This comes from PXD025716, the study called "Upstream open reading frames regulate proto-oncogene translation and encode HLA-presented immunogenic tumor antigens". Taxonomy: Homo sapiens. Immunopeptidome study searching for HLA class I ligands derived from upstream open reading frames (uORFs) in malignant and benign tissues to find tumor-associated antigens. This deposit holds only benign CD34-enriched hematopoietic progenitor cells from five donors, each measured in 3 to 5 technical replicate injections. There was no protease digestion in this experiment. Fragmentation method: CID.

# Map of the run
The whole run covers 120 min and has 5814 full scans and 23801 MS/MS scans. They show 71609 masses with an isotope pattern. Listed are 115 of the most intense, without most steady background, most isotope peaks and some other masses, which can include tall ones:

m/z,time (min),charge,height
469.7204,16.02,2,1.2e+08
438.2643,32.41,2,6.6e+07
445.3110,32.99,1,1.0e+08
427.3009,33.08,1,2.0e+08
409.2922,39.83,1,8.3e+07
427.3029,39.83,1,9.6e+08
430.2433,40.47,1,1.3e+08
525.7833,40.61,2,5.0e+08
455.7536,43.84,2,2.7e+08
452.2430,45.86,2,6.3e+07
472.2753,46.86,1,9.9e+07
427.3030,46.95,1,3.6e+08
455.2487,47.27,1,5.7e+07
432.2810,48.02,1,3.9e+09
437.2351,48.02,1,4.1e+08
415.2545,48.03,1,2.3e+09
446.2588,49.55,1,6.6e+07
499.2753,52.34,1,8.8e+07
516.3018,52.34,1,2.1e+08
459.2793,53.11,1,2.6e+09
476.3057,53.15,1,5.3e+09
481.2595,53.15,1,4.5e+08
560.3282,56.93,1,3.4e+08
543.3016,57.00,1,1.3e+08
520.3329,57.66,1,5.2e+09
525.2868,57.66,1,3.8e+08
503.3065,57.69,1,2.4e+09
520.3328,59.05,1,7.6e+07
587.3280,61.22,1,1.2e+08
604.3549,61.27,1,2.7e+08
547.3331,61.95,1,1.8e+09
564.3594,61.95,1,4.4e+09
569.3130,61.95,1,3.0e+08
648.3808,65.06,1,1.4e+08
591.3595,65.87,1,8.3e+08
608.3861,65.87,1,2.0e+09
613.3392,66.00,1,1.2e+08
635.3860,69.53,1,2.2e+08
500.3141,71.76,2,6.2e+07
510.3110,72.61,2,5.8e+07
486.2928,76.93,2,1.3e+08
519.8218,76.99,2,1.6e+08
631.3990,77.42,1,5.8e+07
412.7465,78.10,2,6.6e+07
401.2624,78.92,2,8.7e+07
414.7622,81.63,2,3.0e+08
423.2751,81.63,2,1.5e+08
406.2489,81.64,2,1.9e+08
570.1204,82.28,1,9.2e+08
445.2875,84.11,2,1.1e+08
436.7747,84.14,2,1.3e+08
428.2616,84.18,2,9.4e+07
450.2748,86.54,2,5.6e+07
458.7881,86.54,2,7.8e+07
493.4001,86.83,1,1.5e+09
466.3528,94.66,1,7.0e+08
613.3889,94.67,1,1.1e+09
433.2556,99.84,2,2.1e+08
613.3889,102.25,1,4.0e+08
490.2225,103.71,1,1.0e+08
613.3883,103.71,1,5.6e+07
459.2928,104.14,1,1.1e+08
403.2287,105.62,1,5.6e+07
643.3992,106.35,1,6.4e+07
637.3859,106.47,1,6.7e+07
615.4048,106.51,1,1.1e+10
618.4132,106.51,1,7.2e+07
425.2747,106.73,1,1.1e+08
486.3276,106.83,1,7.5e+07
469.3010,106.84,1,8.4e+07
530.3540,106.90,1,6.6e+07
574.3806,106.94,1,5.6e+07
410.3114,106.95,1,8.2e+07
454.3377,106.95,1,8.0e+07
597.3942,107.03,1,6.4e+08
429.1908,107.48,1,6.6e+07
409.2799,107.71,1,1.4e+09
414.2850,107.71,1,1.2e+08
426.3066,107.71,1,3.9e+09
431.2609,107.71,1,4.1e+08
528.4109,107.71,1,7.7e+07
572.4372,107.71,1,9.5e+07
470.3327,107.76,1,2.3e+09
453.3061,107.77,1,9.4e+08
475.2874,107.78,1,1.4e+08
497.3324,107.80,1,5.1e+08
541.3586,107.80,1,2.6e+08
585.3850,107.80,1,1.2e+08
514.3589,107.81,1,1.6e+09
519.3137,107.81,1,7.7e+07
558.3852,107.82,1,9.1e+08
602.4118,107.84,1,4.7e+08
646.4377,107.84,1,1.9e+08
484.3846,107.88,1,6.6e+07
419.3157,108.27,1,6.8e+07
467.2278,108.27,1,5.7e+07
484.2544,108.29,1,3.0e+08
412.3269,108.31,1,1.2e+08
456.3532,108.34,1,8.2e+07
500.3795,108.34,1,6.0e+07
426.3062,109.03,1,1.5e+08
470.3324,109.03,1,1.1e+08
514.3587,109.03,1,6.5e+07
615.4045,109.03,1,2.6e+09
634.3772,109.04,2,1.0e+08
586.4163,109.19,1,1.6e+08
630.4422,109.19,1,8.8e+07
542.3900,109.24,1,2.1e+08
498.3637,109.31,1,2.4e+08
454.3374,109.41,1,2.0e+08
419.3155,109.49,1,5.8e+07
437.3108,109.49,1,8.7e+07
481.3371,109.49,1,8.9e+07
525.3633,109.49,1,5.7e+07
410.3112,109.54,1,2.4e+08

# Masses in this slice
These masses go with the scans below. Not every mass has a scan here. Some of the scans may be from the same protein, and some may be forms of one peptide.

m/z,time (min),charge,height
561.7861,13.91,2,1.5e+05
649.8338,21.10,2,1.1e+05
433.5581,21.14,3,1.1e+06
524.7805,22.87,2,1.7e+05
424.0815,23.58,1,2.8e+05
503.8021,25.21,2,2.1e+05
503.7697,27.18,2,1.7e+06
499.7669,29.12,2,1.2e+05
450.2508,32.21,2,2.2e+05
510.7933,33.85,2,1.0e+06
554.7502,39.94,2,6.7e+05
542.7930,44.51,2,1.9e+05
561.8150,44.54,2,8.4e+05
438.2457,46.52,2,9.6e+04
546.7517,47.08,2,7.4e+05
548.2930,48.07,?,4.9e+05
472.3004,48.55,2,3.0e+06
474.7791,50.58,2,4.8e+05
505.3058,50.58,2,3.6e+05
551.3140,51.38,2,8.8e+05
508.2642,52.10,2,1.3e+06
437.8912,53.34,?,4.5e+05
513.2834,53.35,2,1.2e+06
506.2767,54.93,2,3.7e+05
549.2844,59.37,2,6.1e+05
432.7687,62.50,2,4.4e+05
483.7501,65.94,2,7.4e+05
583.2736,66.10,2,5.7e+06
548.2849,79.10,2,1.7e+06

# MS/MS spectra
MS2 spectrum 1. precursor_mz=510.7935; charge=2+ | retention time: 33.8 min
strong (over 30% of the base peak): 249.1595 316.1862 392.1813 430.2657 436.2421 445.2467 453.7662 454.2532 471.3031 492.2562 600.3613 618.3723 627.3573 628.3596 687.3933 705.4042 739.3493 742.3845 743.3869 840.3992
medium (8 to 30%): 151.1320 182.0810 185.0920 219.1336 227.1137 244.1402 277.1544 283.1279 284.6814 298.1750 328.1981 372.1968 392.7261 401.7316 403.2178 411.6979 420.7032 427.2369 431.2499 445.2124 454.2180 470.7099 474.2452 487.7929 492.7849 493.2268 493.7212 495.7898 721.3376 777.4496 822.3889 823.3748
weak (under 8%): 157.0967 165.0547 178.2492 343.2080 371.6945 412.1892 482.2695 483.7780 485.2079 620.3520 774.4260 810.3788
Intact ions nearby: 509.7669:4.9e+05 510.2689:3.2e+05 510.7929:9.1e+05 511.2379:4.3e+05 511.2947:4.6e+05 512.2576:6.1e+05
Likeliest peptide: SRVKFSPSL
Conf.: 99%
Peaks accounted for: 705.4042 [b(6)]; 687.3933 [b(6)-H2O]; 316.1862 [y(3)]; 445.2467 [b(8)^2]; 436.2421 [b(8)-H2O^2]; 618.3723 [b(5)]; 471.3031 [b(4)]; 600.3613 [b(5)-H2O]; 403.2178 [y(4)]; 401.7316 [b(7)^2]; 219.1336 [y(2)]; 392.7261 [b(7)-H2O^2]; 777.4496 [y(7)]; 244.1402 [b(2)]; 298.1750 [y(3)-H2O]; 227.1137 [b(2)-NH3]; 343.2080 [b(3)]

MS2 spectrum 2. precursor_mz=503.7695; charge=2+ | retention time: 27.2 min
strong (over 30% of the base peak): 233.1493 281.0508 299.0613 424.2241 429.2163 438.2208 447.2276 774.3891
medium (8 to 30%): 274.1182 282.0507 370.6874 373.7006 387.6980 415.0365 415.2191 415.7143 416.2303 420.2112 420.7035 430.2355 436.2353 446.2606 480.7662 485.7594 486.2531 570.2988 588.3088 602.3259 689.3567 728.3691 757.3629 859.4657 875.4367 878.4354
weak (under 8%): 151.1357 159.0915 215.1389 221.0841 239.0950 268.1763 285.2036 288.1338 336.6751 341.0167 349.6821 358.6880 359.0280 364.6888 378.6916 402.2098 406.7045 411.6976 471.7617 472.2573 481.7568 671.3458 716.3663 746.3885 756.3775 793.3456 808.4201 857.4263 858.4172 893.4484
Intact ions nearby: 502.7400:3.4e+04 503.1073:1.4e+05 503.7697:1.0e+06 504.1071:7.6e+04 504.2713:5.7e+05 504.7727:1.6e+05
Likeliest peptide: KRSESWTL
Conf.: 99%
Peaks accounted for: 438.2208 [b(7)^2]; 774.3891 [b(6)]; 429.2163 [b(7)-H2O^2]; 233.1493 [y(2)]; 757.3629 [b(6)-NH3]; 387.6980 [b(6)^2]; 570.2988 [b(5)-H2O]; 588.3088 [b(5)]; 274.1182 [internal SW]; 878.4354 [y(7)]; 875.4367 [b(7)]; 215.1389 [y(2)-H2O]; 858.4172 [b(7)-NH3]; 857.4263 [b(7)-H2O]; 746.3885 [a(6)]; 378.6916 [b(6)-H2O^2]; 756.3775 [b(6)-H2O]; 159.0915 [immonium W]; 285.2036 [b(2)]; 288.1338 [internal WT]; 268.1763 [b(2)-NH3]

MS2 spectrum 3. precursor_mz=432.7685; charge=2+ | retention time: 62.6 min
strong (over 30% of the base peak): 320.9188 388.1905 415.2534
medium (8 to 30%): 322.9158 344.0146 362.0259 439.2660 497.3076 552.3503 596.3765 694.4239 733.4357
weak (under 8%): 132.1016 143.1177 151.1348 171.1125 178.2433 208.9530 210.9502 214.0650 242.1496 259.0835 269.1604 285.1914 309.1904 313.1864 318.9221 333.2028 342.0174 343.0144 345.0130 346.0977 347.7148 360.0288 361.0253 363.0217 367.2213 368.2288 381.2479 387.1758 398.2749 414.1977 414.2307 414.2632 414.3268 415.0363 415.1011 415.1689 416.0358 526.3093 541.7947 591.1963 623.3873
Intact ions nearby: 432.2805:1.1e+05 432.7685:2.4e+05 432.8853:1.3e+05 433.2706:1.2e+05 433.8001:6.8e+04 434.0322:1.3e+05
Likeliest peptide: GLAALAVHL
Conf.: 99%
Peaks accounted for: 439.2660 [y(4)]; 694.4239 [y(7)]; 733.4357 [b(8)]; 552.3503 [y(5)]; 596.3765 [b(7)]; 497.3076 [b(6)]; 368.2288 [y(3)]; 367.2213 [b(8)^2]; 313.1864 [b(4)]; 623.3873 [y(6)]; 269.1604 [y(2)]; 242.1496 [b(3)]; 143.1177 [a(2)]; 171.1125 [b(2)]; 285.1914 [a(4)]; 347.7148 [y(7)^2]; 132.1016 [y(1)]

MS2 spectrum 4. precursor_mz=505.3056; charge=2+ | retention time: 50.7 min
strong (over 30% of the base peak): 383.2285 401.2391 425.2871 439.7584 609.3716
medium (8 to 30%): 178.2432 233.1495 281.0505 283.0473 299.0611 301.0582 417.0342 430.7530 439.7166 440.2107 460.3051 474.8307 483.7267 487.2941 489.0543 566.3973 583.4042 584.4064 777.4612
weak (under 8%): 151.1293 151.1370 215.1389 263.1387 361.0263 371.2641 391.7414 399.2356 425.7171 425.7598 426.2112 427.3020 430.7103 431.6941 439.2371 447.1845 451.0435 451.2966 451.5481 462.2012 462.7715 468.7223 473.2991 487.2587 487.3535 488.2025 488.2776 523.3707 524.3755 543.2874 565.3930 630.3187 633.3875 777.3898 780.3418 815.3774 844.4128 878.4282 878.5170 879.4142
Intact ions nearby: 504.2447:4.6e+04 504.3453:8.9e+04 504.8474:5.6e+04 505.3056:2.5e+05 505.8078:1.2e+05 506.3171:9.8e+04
Likeliest peptide: LREPLPATL
Conf.: 99%
Peaks accounted for: 609.3716 [b(5)]; 439.7584 [b(8)^2]; 401.2391 [y(4)]; 383.2285 [y(4)-H2O]; 777.4612 [b(7)]; 430.7530 [b(8)-H2O^2]; 233.1495 [y(2)]; 215.1389 [y(2)-H2O]; 878.5170 [b(8)]; 399.2356 [b(3)]

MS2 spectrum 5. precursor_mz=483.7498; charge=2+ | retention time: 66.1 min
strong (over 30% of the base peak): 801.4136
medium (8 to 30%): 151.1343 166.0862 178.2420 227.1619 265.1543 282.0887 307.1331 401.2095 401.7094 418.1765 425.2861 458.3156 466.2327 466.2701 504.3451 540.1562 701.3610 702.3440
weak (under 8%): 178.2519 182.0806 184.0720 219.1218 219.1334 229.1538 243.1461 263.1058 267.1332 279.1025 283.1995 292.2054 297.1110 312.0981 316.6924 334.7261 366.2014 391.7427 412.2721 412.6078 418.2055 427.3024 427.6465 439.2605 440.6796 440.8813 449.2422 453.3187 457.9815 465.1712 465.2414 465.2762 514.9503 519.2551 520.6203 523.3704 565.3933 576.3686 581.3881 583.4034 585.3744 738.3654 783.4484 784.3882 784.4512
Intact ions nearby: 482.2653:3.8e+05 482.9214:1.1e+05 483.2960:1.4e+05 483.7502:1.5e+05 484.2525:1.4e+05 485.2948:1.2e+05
Likeliest peptide: LPYEAQVF
Conf.: 65%
Peaks accounted for: 801.4136 [b(7)]; 166.0862 [y(1)]; 702.3440 [b(6)]; 265.1543 [y(2)]; 784.3882 [b(7)-NH3]

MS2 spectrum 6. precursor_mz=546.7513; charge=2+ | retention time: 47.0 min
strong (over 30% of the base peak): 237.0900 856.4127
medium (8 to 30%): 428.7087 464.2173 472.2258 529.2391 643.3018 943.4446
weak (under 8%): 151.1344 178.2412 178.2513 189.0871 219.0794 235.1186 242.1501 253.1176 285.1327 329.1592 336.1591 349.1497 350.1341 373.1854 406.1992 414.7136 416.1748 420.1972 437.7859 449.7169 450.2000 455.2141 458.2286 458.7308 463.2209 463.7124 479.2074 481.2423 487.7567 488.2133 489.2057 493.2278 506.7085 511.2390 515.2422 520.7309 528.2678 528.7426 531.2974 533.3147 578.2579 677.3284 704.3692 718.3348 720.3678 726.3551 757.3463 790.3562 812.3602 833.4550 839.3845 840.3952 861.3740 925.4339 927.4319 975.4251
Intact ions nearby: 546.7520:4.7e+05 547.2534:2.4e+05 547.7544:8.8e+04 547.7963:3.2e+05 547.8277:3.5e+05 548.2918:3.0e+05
Likeliest peptide: FHMVQNVSM
Conf.: 99%
Peaks accounted for: 856.4127 [b(7)]; 237.0900 [y(2)]; 472.2258 [b(8)^2]; 943.4446 [b(8)]; 643.3018 [b(5)]; 428.7087 [b(7)^2]; 464.2173 [b(8)-NH3^2 isotope]; 463.7124 [b(8)-NH3^2]; 515.2422 [b(4)]; 757.3463 [b(6)]; 578.2579 [y(5)]; 450.2000 [y(4)]; 420.1972 [b(7)-NH3^2]; 463.2209 [b(8)-H2O^2]; 839.3845 [b(7)-NH3]; 285.1327 [b(2)]; 925.4339 [b(8)-H2O]; 219.0794 [y(2)-H2O]; 336.1591 [y(3)]; 677.3284 [y(6)]; 416.1748 [b(3)]; 790.3562 [y(7)-H2O]

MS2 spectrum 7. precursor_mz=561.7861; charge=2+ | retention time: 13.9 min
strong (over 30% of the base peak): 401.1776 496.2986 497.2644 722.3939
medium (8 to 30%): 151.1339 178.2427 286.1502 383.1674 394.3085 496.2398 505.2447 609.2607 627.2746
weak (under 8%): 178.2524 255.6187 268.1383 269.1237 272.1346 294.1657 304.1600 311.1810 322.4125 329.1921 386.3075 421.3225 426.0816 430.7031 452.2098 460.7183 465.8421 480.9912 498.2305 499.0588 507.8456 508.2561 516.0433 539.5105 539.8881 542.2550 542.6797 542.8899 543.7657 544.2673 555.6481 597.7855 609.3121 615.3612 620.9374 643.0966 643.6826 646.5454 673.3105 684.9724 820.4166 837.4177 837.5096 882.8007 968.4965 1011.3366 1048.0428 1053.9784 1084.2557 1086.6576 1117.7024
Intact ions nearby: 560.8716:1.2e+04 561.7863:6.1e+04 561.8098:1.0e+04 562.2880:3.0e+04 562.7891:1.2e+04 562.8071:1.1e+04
Likeliest peptide: ERDPEHRAL
Conf.: 99%
Peaks accounted for: 722.3939 [y(6)]; 401.1776 [b(3)]; 496.2986 [y(4)]; 497.2644 [y(8)^2]; 383.1674 [b(3)-H2O]; 627.2746 [b(5)]; 496.2398 [b(8)^2]; 609.2607 [b(5)-H2O]; 286.1502 [b(2)]; 460.7183 [b(7)^2]; 837.4177 [y(7)]; 269.1237 [b(2)-NH3]; 272.1346 [internal RD]; 452.2098 [b(7)-NH3^2]; 268.1383 [b(2)-H2O]; 498.2305 [b(4)]; 294.1657 [internal HR]

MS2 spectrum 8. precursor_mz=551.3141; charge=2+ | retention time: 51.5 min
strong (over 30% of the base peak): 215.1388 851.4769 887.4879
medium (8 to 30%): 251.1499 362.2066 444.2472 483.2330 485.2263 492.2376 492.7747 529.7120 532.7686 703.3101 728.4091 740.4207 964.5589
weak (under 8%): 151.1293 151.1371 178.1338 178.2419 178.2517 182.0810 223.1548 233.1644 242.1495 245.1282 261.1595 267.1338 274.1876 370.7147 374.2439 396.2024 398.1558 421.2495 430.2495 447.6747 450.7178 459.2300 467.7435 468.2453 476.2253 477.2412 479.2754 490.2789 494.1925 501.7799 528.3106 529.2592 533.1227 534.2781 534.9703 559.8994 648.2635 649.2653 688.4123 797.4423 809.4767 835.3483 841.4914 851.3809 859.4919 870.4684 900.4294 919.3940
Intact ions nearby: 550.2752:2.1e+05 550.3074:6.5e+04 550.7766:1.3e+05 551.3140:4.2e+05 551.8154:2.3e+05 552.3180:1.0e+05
Likeliest peptide: HLYRGIFPV
Conf.: 99%
Peaks accounted for: 887.4879 [b(7)]; 851.4769 [y(7)]; 215.1388 [y(2)]; 740.4207 [b(6)]; 444.2472 [b(7)^2]; 251.1499 [b(2)]; 492.7747 [b(8)^2]; 964.5589 [y(8)]; 362.2066 [y(3)]; 261.1595 [internal IF]; 223.1548 [a(2)]; 688.4123 [y(6)]; 233.1644 [internal IF-CO]; 396.2024 [b(3)-H2O]; 859.4919 [a(7)]; 245.1282 [internal FP]; 370.7147 [b(6)^2]; 490.2789 [internal LYRG]; 870.4684 [b(7)-NH3]

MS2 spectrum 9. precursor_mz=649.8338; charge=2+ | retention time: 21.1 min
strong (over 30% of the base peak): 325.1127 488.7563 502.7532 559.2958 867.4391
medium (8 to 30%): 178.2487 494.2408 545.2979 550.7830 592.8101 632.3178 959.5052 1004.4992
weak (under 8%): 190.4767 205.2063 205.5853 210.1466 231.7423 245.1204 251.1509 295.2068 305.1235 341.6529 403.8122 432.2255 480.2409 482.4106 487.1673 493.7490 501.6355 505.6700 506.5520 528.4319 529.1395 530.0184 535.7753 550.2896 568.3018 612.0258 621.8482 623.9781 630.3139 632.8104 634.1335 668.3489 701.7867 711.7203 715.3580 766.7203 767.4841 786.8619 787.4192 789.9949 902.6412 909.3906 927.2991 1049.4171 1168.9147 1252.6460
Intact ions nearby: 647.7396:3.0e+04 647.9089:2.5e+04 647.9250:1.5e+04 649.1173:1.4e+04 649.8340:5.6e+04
Likeliest peptide: NPQTARQAHLY
Conf.: 99%
Peaks accounted for: 559.2958 [b(10)^2]; 502.7532 [b(9)^2]; 867.4391 [b(8)]; 959.5052 [y(8)]; 592.8101 [y(10)^2]; 550.7830 [b(10)-NH3^2]; 1004.4992 [b(9)]; 787.4192 [y(6)]; 493.7490 [b(9)-H2O^2]; 432.2255 [y(3)]; 550.2896 [b(10)-H2O^2]; 668.3489 [b(6)]; 535.7753 [y(9)-NH3^2]; 251.1509 [internal HL]

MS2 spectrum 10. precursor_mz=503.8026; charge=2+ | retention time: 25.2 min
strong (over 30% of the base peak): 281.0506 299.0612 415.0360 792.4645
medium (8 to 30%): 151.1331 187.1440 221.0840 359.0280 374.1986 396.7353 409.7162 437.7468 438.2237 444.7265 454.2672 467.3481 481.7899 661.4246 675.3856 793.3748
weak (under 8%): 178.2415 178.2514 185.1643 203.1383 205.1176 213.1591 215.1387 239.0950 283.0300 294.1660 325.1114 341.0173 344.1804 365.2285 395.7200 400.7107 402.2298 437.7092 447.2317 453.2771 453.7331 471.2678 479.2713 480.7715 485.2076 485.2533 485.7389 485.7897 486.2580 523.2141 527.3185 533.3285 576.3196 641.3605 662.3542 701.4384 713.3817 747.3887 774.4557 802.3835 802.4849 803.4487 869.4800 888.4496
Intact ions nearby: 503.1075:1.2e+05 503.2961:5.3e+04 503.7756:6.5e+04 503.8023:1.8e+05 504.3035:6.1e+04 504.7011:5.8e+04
Likeliest peptide: TIMKKVTSV
Conf.: 99%
Peaks accounted for: 792.4645 [y(7)]; 187.1440 [a(2)]; 396.7353 [y(7)^2]; 661.4246 [y(6)]; 215.1387 [b(2)]; 533.3285 [y(5)]; 774.4557 [y(7)-H2O]; 205.1176 [y(2)]; 701.4384 [b(6)]; 802.4849 [b(7)]; 453.2771 [y(8)^2]
Probable co-eluting peptide: KHVNPVQAL, 2+, precursor 503.30. Ions: 203.1383 [y(2)]; 365.2285 [b(3)]; 479.2713 [b(4)]; 527.3185 [y(5)]; 641.3605 [y(6)]; 803.4487 [b(7)]

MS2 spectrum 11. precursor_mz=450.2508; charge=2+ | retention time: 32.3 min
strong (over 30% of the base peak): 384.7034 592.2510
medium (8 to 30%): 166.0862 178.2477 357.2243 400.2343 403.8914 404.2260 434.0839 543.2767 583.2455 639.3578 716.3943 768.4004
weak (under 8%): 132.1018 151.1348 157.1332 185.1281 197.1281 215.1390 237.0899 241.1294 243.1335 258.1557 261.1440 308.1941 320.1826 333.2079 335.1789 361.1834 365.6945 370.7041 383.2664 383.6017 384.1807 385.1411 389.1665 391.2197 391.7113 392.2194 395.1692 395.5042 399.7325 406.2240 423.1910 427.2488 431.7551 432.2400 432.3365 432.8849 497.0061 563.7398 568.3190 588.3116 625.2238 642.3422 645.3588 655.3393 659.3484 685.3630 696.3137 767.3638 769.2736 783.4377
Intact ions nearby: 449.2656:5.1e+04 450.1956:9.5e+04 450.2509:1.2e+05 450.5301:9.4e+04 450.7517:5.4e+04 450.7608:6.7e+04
Likeliest peptide: TRVPGGAEL
Conf.: 99%
Peaks accounted for: 384.7034 [b(8)^2]; 768.4004 [b(8)]; 357.2243 [b(3)]; 543.2767 [y(6)]; 639.3578 [b(7)]; 243.1335 [y(2)-H2O]; 642.3422 [y(7)]; 320.1826 [b(7)^2]; 568.3190 [b(6)]; 258.1557 [b(2)]; 132.1018 [y(1)]; 241.1294 [b(2)-NH3]; 261.1440 [y(2)]

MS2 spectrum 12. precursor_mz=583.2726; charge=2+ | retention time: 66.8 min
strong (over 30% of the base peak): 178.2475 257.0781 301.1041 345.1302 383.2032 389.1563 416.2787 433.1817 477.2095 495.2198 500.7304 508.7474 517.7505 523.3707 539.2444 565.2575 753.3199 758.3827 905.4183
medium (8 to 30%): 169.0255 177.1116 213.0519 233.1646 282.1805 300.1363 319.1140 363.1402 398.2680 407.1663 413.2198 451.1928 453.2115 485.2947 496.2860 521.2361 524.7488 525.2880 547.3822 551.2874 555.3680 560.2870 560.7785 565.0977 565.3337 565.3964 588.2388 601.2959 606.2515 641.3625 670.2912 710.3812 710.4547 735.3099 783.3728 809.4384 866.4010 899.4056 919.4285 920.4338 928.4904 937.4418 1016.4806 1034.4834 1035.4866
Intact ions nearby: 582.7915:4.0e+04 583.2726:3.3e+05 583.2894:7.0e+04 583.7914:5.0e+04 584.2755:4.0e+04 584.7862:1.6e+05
Likeliest peptide: MPALFSDHTF
Conf.: 99%
Peaks accounted for: 517.7505 [y(9)^2]; 753.3199 [y(6)]; 500.7304 [b(9)^2]; 508.7474 [y(9)-H2O^2]; 735.3099 [y(6)-H2O]; 413.2198 [b(4)]; 300.1363 [b(3)]; 560.2870 [b(5)]; 937.4418 [y(8)]; 866.4010 [y(7)]; 606.2515 [y(5)]; 588.2388 [y(5)-H2O]; 1035.4866 [y(9) isotope]; 1034.4834 [y(9)]; 899.4056 [b(8)]; 1016.4806 [y(9)-H2O]; 282.1805 [internal PAL]; 919.4285 [y(8)-H2O]

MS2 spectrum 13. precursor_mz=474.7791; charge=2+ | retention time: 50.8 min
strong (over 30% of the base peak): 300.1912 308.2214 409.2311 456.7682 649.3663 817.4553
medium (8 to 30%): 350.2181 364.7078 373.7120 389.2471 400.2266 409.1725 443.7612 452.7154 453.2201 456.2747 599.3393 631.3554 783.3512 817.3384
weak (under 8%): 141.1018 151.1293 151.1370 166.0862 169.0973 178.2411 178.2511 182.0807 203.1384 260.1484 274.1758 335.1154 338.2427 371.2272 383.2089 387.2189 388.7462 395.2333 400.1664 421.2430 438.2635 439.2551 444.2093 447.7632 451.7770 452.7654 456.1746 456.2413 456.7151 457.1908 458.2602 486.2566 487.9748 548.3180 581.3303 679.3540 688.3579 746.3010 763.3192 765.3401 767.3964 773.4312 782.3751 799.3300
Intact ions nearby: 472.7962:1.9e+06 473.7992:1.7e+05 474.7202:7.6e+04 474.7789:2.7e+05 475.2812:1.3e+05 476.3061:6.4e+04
Likeliest peptide: IHVPTTPAL
Conf.: 99%
Peaks accounted for: 649.3663 [b(6)]; 300.1912 [y(3)]; 409.2311 [b(8)^2]; 817.4553 [b(8)]; 631.3554 [b(6)-H2O]; 350.2181 [b(3)]; 599.3393 [y(6)]; 400.2266 [b(8)-H2O^2]; 373.7120 [b(7)^2]; 364.7078 [b(7)-H2O^2]; 169.0973 [internal PA]; 203.1384 [y(2)]; 548.3180 [b(5)]; 581.3303 [y(6)-H2O]; 141.1018 [internal PA-CO]

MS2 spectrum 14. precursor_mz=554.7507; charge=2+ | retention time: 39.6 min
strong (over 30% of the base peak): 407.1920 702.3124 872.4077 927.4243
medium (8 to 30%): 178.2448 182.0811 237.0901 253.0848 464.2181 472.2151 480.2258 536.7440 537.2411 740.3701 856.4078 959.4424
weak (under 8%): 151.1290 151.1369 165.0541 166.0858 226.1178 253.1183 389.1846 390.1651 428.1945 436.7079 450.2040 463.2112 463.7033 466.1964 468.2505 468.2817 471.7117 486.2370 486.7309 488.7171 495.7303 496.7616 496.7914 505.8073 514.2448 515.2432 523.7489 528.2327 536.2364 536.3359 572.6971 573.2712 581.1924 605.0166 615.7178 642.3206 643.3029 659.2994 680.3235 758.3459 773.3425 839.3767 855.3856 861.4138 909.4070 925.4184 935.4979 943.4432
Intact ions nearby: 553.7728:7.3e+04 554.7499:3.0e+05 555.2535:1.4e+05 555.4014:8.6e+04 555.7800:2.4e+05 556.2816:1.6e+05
Against scan 6, the neutral mass is about 16.00 Da heavier. Shared peaks include scan 6's y(2) and y(4). Moved by the same mass, divided by the ion's charge: that scan's b(5) to 659.2994, b(6) to 773.3425, b(7) to 872.4077, b(7)^2 to 436.7079, b(8) to 959.4424.
Likeliest peptide: FHM[+15.9949]VQNVSM
Conf.: 99%
Peaks accounted for: 872.4077 [b(7)]; 237.0901 [y(2)]; 480.2258 [b(8)^2]; 472.2151 [y(8)-H2O^2]; 959.4424 [b(8)]; 659.2994 [b(5)]; 436.7079 [b(7)^2]; 471.7117 [b(8)-NH3^2]; 428.1945 [b(7)-NH3^2]; 773.3425 [b(6)]; 855.3856 [b(7)-NH3]; 450.2040 [y(4)]

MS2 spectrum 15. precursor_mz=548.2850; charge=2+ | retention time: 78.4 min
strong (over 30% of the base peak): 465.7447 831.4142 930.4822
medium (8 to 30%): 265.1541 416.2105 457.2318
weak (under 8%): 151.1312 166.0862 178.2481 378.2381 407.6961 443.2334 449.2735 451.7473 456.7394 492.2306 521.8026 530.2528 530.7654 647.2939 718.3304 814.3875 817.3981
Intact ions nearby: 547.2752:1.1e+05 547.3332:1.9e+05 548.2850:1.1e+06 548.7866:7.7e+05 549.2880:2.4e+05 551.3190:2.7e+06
Likeliest peptide: THFNFAIVF
Conf.: 99%
Peaks accounted for: 465.7447 [b(8)^2]; 831.4142 [b(7)]; 930.4822 [b(8)]; 265.1541 [y(2)]; 457.2318 [b(8)-NH3^2]; 416.2105 [b(7)^2]; 166.0862 [y(1)]; 718.3304 [b(6)]; 647.2939 [b(5)]; 456.7394 [b(8)-H2O^2]; 378.2381 [y(3)]; 407.6961 [b(7)-NH3^2]; 449.2735 [y(4)]; 814.3875 [b(7)-NH3]

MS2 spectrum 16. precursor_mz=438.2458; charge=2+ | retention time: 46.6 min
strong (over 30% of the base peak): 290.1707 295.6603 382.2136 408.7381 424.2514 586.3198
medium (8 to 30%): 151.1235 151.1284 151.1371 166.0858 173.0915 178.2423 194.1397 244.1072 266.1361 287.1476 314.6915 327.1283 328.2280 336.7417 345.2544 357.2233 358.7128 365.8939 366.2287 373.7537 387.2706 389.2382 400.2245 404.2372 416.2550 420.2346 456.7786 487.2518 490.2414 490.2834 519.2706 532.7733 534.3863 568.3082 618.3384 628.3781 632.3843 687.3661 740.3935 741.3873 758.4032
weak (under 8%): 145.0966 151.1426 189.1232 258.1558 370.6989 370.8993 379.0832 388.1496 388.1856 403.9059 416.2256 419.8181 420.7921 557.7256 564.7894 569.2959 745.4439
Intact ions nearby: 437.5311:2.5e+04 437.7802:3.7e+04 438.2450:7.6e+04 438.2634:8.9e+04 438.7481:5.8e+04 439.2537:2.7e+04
Likeliest peptide: GLTNTVTAV
Conf.: 99%
Peaks accounted for: 586.3198 [b(6)]; 290.1707 [y(3)]; 740.3935 [b(8)-H2O]; 487.2518 [b(5)]; 758.4032 [b(8)]; 389.2382 [y(4)]; 687.3661 [b(7)]; 568.3082 [b(6)-H2O]; 490.2834 [y(5)]; 569.2959 [b(6)-NH3]; 189.1232 [y(2)]

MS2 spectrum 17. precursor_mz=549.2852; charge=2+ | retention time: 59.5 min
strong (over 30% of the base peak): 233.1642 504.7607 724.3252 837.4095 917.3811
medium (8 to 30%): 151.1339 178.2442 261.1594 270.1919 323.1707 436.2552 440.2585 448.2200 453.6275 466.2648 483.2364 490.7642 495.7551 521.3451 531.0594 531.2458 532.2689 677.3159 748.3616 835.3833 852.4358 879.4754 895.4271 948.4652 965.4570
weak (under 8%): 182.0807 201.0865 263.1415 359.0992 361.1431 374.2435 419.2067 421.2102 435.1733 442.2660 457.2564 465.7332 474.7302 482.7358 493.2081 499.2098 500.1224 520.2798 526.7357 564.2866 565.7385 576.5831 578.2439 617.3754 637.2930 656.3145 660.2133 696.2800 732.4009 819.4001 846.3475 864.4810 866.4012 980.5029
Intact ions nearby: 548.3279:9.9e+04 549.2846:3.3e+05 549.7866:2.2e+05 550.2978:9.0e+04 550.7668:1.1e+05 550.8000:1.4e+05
Likeliest peptide: FLLSRDFEA
Conf.: 99%
Peaks accounted for: 837.4095 [y(7)]; 504.7607 [b(8)^2]; 724.3252 [y(6)]; 233.1642 [a(2)]; 261.1594 [b(2)]; 879.4754 [b(7)]; 495.7551 [b(8)-H2O^2]; 637.2930 [y(5)]; 419.2067 [y(7)^2]; 819.4001 [y(7)-H2O]; 374.2435 [b(3)]; 201.0865 [y(2)-H2O]; 732.4009 [b(6)]; 617.3754 [b(5)]

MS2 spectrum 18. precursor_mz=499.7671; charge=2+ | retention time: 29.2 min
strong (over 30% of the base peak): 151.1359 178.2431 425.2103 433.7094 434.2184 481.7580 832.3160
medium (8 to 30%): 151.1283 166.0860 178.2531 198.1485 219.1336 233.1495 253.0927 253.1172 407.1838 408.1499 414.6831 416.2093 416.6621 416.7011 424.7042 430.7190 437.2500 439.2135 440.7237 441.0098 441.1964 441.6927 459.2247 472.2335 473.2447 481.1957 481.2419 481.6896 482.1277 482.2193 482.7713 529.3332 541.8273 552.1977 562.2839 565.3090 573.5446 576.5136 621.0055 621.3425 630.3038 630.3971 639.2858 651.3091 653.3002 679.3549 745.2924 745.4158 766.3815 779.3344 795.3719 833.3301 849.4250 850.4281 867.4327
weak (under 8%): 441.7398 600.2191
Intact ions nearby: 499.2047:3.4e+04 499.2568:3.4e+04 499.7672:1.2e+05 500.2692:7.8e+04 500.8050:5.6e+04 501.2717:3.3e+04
Likeliest peptide: SHVLQNSTL
Conf.: 99%
Peaks accounted for: 425.2103 [b(8)-H2O^2]; 867.4327 [b(8)]; 565.3090 [b(5)]; 766.3815 [b(7)]; 437.2500 [b(4)]; 562.2839 [y(5)]; 233.1495 [y(2)]; 416.2093 [y(4)-H2O]; 679.3549 [b(6)]; 849.4250 [b(8)-H2O]

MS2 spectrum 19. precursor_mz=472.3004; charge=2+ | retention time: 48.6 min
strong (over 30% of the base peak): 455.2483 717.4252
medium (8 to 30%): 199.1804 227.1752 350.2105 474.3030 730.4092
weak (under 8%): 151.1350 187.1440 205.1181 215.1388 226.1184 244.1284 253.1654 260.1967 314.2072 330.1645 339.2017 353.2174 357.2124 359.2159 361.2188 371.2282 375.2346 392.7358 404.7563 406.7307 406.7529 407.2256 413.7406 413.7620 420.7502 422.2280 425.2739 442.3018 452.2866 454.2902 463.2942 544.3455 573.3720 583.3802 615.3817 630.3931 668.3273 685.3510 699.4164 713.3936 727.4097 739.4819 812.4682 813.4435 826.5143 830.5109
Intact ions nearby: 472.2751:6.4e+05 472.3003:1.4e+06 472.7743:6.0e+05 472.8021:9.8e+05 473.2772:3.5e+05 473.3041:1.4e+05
Likeliest peptide: ILSGVIRSV
Conf.: 99%
Peaks accounted for: 717.4252 [y(7)]; 227.1752 [b(2)]; 199.1804 [a(2)]; 350.2105 [y(7)-H2O^2]; 474.3030 [y(4)]; 630.3931 [y(6)]; 452.2866 [b(5)-H2O]; 361.2188 [y(3)]; 739.4819 [b(7)]; 357.2124 [internal LSGV]; 406.7529 [y(8)-H2O^2]; 573.3720 [y(5)]; 699.4164 [y(7)-H2O]; 314.2072 [b(3)]; 583.3802 [b(6)]; 205.1181 [y(2)]; 226.1184 [internal SGV-H2O]; 359.2159 [y(7)^2]; 463.2942 [parent-H2O^2]; 830.5109 [y(8)]; 826.5143 [b(8)]; 413.7620 [b(8)^2]; 404.7563 [b(8)-H2O^2]; 371.2282 [b(4)]; 353.2174 [b(4)-H2O]; 244.1284 [internal SGV]

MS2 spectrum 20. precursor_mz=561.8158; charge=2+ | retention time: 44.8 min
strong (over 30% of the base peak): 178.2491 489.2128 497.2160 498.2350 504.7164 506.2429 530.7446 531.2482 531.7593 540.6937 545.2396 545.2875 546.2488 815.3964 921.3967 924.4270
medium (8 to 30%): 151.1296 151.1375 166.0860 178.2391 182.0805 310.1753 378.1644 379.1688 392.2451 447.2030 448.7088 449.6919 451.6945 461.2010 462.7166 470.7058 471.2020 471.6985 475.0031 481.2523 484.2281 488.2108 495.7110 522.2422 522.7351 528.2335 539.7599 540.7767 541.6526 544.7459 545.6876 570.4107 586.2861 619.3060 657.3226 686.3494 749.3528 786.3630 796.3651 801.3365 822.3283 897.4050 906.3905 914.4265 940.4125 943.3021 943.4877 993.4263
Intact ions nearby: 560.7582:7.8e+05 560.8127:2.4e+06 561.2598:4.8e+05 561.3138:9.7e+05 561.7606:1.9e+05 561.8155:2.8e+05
Likeliest peptide: unknown
Some peaks fit a peptide that may have been co-isolated: LPQEAFEKY, 2+, precursor 562.78. Ions: 182.0805 [y(1)]; 310.1753 [y(2)]; 586.2861 [y(4)]; 657.3226 [y(5)]; 686.3494 [b(6)]; 786.3630 [y(6)]; 815.3964 [b(7)]; 914.4265 [y(7)]; 943.4877 [b(8)]

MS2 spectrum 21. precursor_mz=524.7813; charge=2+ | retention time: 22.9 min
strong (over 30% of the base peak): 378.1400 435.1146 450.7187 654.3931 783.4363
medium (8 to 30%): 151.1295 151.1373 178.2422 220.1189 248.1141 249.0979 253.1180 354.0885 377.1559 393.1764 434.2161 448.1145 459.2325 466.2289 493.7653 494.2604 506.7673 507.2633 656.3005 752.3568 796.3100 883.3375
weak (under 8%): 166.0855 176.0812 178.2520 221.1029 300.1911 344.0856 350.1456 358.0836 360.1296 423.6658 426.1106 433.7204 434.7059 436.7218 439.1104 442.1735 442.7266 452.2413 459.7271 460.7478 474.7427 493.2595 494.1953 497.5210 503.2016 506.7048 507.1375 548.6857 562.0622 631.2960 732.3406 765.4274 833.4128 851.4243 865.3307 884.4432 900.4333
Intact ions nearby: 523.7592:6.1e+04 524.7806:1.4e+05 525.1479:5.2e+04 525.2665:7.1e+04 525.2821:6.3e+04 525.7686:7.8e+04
Likeliest peptide: QHEPRTPAL
Conf.: 99%
Peaks accounted for: 654.3931 [y(6)]; 450.7187 [b(8)-NH3^2]; 783.4363 [y(7)]; 378.1400 [b(3)-NH3]; 248.1141 [b(2)-H2O]; 249.0979 [b(2)-NH3]; 377.1559 [b(3)-H2O]; 459.2325 [b(8)^2]; 732.3406 [b(6)-NH3]; 300.1911 [y(3)]; 900.4333 [b(8)-NH3]; 631.2960 [b(5)-NH3]; 460.7478 [y(8)^2]; 452.2413 [y(8)-NH3^2]; 765.4274 [y(7)-H2O]

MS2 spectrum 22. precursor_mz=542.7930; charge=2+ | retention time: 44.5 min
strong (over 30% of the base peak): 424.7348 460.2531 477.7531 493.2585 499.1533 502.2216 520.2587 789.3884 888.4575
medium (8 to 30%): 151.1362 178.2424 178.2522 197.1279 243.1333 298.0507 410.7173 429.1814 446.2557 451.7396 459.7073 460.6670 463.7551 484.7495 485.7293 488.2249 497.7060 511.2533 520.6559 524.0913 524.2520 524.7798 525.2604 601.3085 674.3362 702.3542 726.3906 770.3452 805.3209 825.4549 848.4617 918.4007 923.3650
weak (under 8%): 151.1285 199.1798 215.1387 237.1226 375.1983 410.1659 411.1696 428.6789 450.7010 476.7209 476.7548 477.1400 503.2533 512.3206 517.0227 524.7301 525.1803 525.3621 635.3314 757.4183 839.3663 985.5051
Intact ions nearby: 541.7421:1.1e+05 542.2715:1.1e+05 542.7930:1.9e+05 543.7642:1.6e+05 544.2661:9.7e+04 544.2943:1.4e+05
Likeliest peptide: VPVSTINHAF
Conf.: 99%
Peaks accounted for: 493.2585 [y(9)^2]; 460.2531 [b(9)^2]; 789.3884 [y(7)]; 424.7348 [b(8)^2]; 888.4575 [y(8)]; 488.2249 [y(4)]; 601.3085 [y(5)]; 848.4617 [b(8)]; 702.3542 [y(6)]; 197.1279 [b(2)]; 451.7396 [b(9)-NH3^2]; 484.7495 [y(9)-NH3^2]; 985.5051 [y(9)]; 237.1226 [y(2)]

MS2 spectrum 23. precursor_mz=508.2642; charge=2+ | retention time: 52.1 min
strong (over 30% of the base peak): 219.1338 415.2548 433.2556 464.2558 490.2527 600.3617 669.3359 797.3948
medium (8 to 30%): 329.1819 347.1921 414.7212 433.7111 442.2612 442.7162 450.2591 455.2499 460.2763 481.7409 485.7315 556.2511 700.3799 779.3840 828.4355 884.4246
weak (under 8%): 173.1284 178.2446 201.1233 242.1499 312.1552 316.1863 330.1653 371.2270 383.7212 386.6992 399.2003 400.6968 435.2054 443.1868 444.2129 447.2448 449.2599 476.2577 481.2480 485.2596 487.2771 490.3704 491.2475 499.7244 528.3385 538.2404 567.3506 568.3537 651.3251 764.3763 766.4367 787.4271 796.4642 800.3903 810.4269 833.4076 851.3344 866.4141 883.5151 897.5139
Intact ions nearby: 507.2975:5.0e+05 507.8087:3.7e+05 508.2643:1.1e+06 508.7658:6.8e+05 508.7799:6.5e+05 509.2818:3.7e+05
Likeliest peptide: EHFAALQSL
Conf.: 99%
Peaks accounted for: 797.3948 [b(7)]; 219.1338 [y(2)]; 669.3359 [b(6)]; 442.7162 [b(8)^2]; 442.2612 [y(4)-H2O]; 556.2511 [b(5)]; 433.7111 [b(8)-H2O^2]; 347.1921 [y(3)]; 779.3840 [b(7)-H2O]; 884.4246 [b(8)]; 329.1819 [y(3)-H2O]; 460.2763 [y(4)]; 866.4141 [b(8)-H2O]; 651.3251 [b(6)-H2O]; 399.2003 [b(7)^2]; 538.2404 [b(5)-H2O]; 330.1653 [y(3)-NH3]; 201.1233 [y(2)-H2O]
Probable co-eluting peptide: HHLVIPSVL, 2+, precursor 507.81. Ions: 415.2548 [y(4)]; 487.2771 [b(4)]; 528.3385 [y(5)]; 600.3617 [b(5)]; 883.5151 [b(8)]

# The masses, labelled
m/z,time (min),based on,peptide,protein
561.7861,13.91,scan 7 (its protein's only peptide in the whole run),ERDPEHRAL,VKORC1L1 (rests on one peptide)
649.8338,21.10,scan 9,NPQTARQAHLY,PKM
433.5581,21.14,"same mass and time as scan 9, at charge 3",NPQTARQAHLY,PKM
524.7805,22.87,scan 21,QHEPRTPAL,BBS1
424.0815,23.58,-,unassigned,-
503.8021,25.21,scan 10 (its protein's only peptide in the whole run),TIMKKVTSV,SIAE (rests on one peptide)
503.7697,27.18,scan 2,KRSESWTL,TRIM22
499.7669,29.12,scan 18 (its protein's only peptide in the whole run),SHVLQNSTL,MMS22L (rests on one peptide)
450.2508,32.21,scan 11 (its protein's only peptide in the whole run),TRVPGGAEL,MTMR3 (rests on one peptide)
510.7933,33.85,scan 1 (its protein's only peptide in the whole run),SRVKFSPSL,MED16 (rests on one peptide)
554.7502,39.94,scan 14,FHM[+15.9949]VQNVSM,PLXND1
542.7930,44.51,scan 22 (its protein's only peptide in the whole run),VPVSTINHAF,TACC1 (rests on one peptide)
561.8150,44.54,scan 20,unassigned,-
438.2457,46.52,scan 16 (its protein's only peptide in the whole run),GLTNTVTAV,ILVBL (rests on one peptide)
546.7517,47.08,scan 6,FHMVQNVSM,PLXND1
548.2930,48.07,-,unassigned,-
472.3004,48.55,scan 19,ILSGVIRSV,STXBP2
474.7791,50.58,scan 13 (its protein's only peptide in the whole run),IHVPTTPAL,PLEKHG2 (rests on one peptide)
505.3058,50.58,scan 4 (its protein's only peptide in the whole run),LREPLPATL,NSUN2 (rests on one peptide)
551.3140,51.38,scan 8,HLYRGIFPV,PKM
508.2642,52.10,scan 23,EHFAALQSL,COMMD9
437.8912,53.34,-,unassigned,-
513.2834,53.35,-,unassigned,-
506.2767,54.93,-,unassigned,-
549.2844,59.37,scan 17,FLLSRDFEA,CLEC11A
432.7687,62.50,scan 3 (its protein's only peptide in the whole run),GLAALAVHL,FANCA (rests on one peptide)
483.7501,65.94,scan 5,LPYEAQVF (uncertain),"STXBP2, if the peptide is right"
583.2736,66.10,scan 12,MPALFSDHTF,INTS4
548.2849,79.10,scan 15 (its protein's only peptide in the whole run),THFNFAIVF,SAP18 (rests on one peptide)

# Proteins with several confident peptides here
- Scans 8 and 9: 2 peptides of Pyruvate kinase PKM (PKM, P14618). These scans cover residues 456-472 of its 531 residues.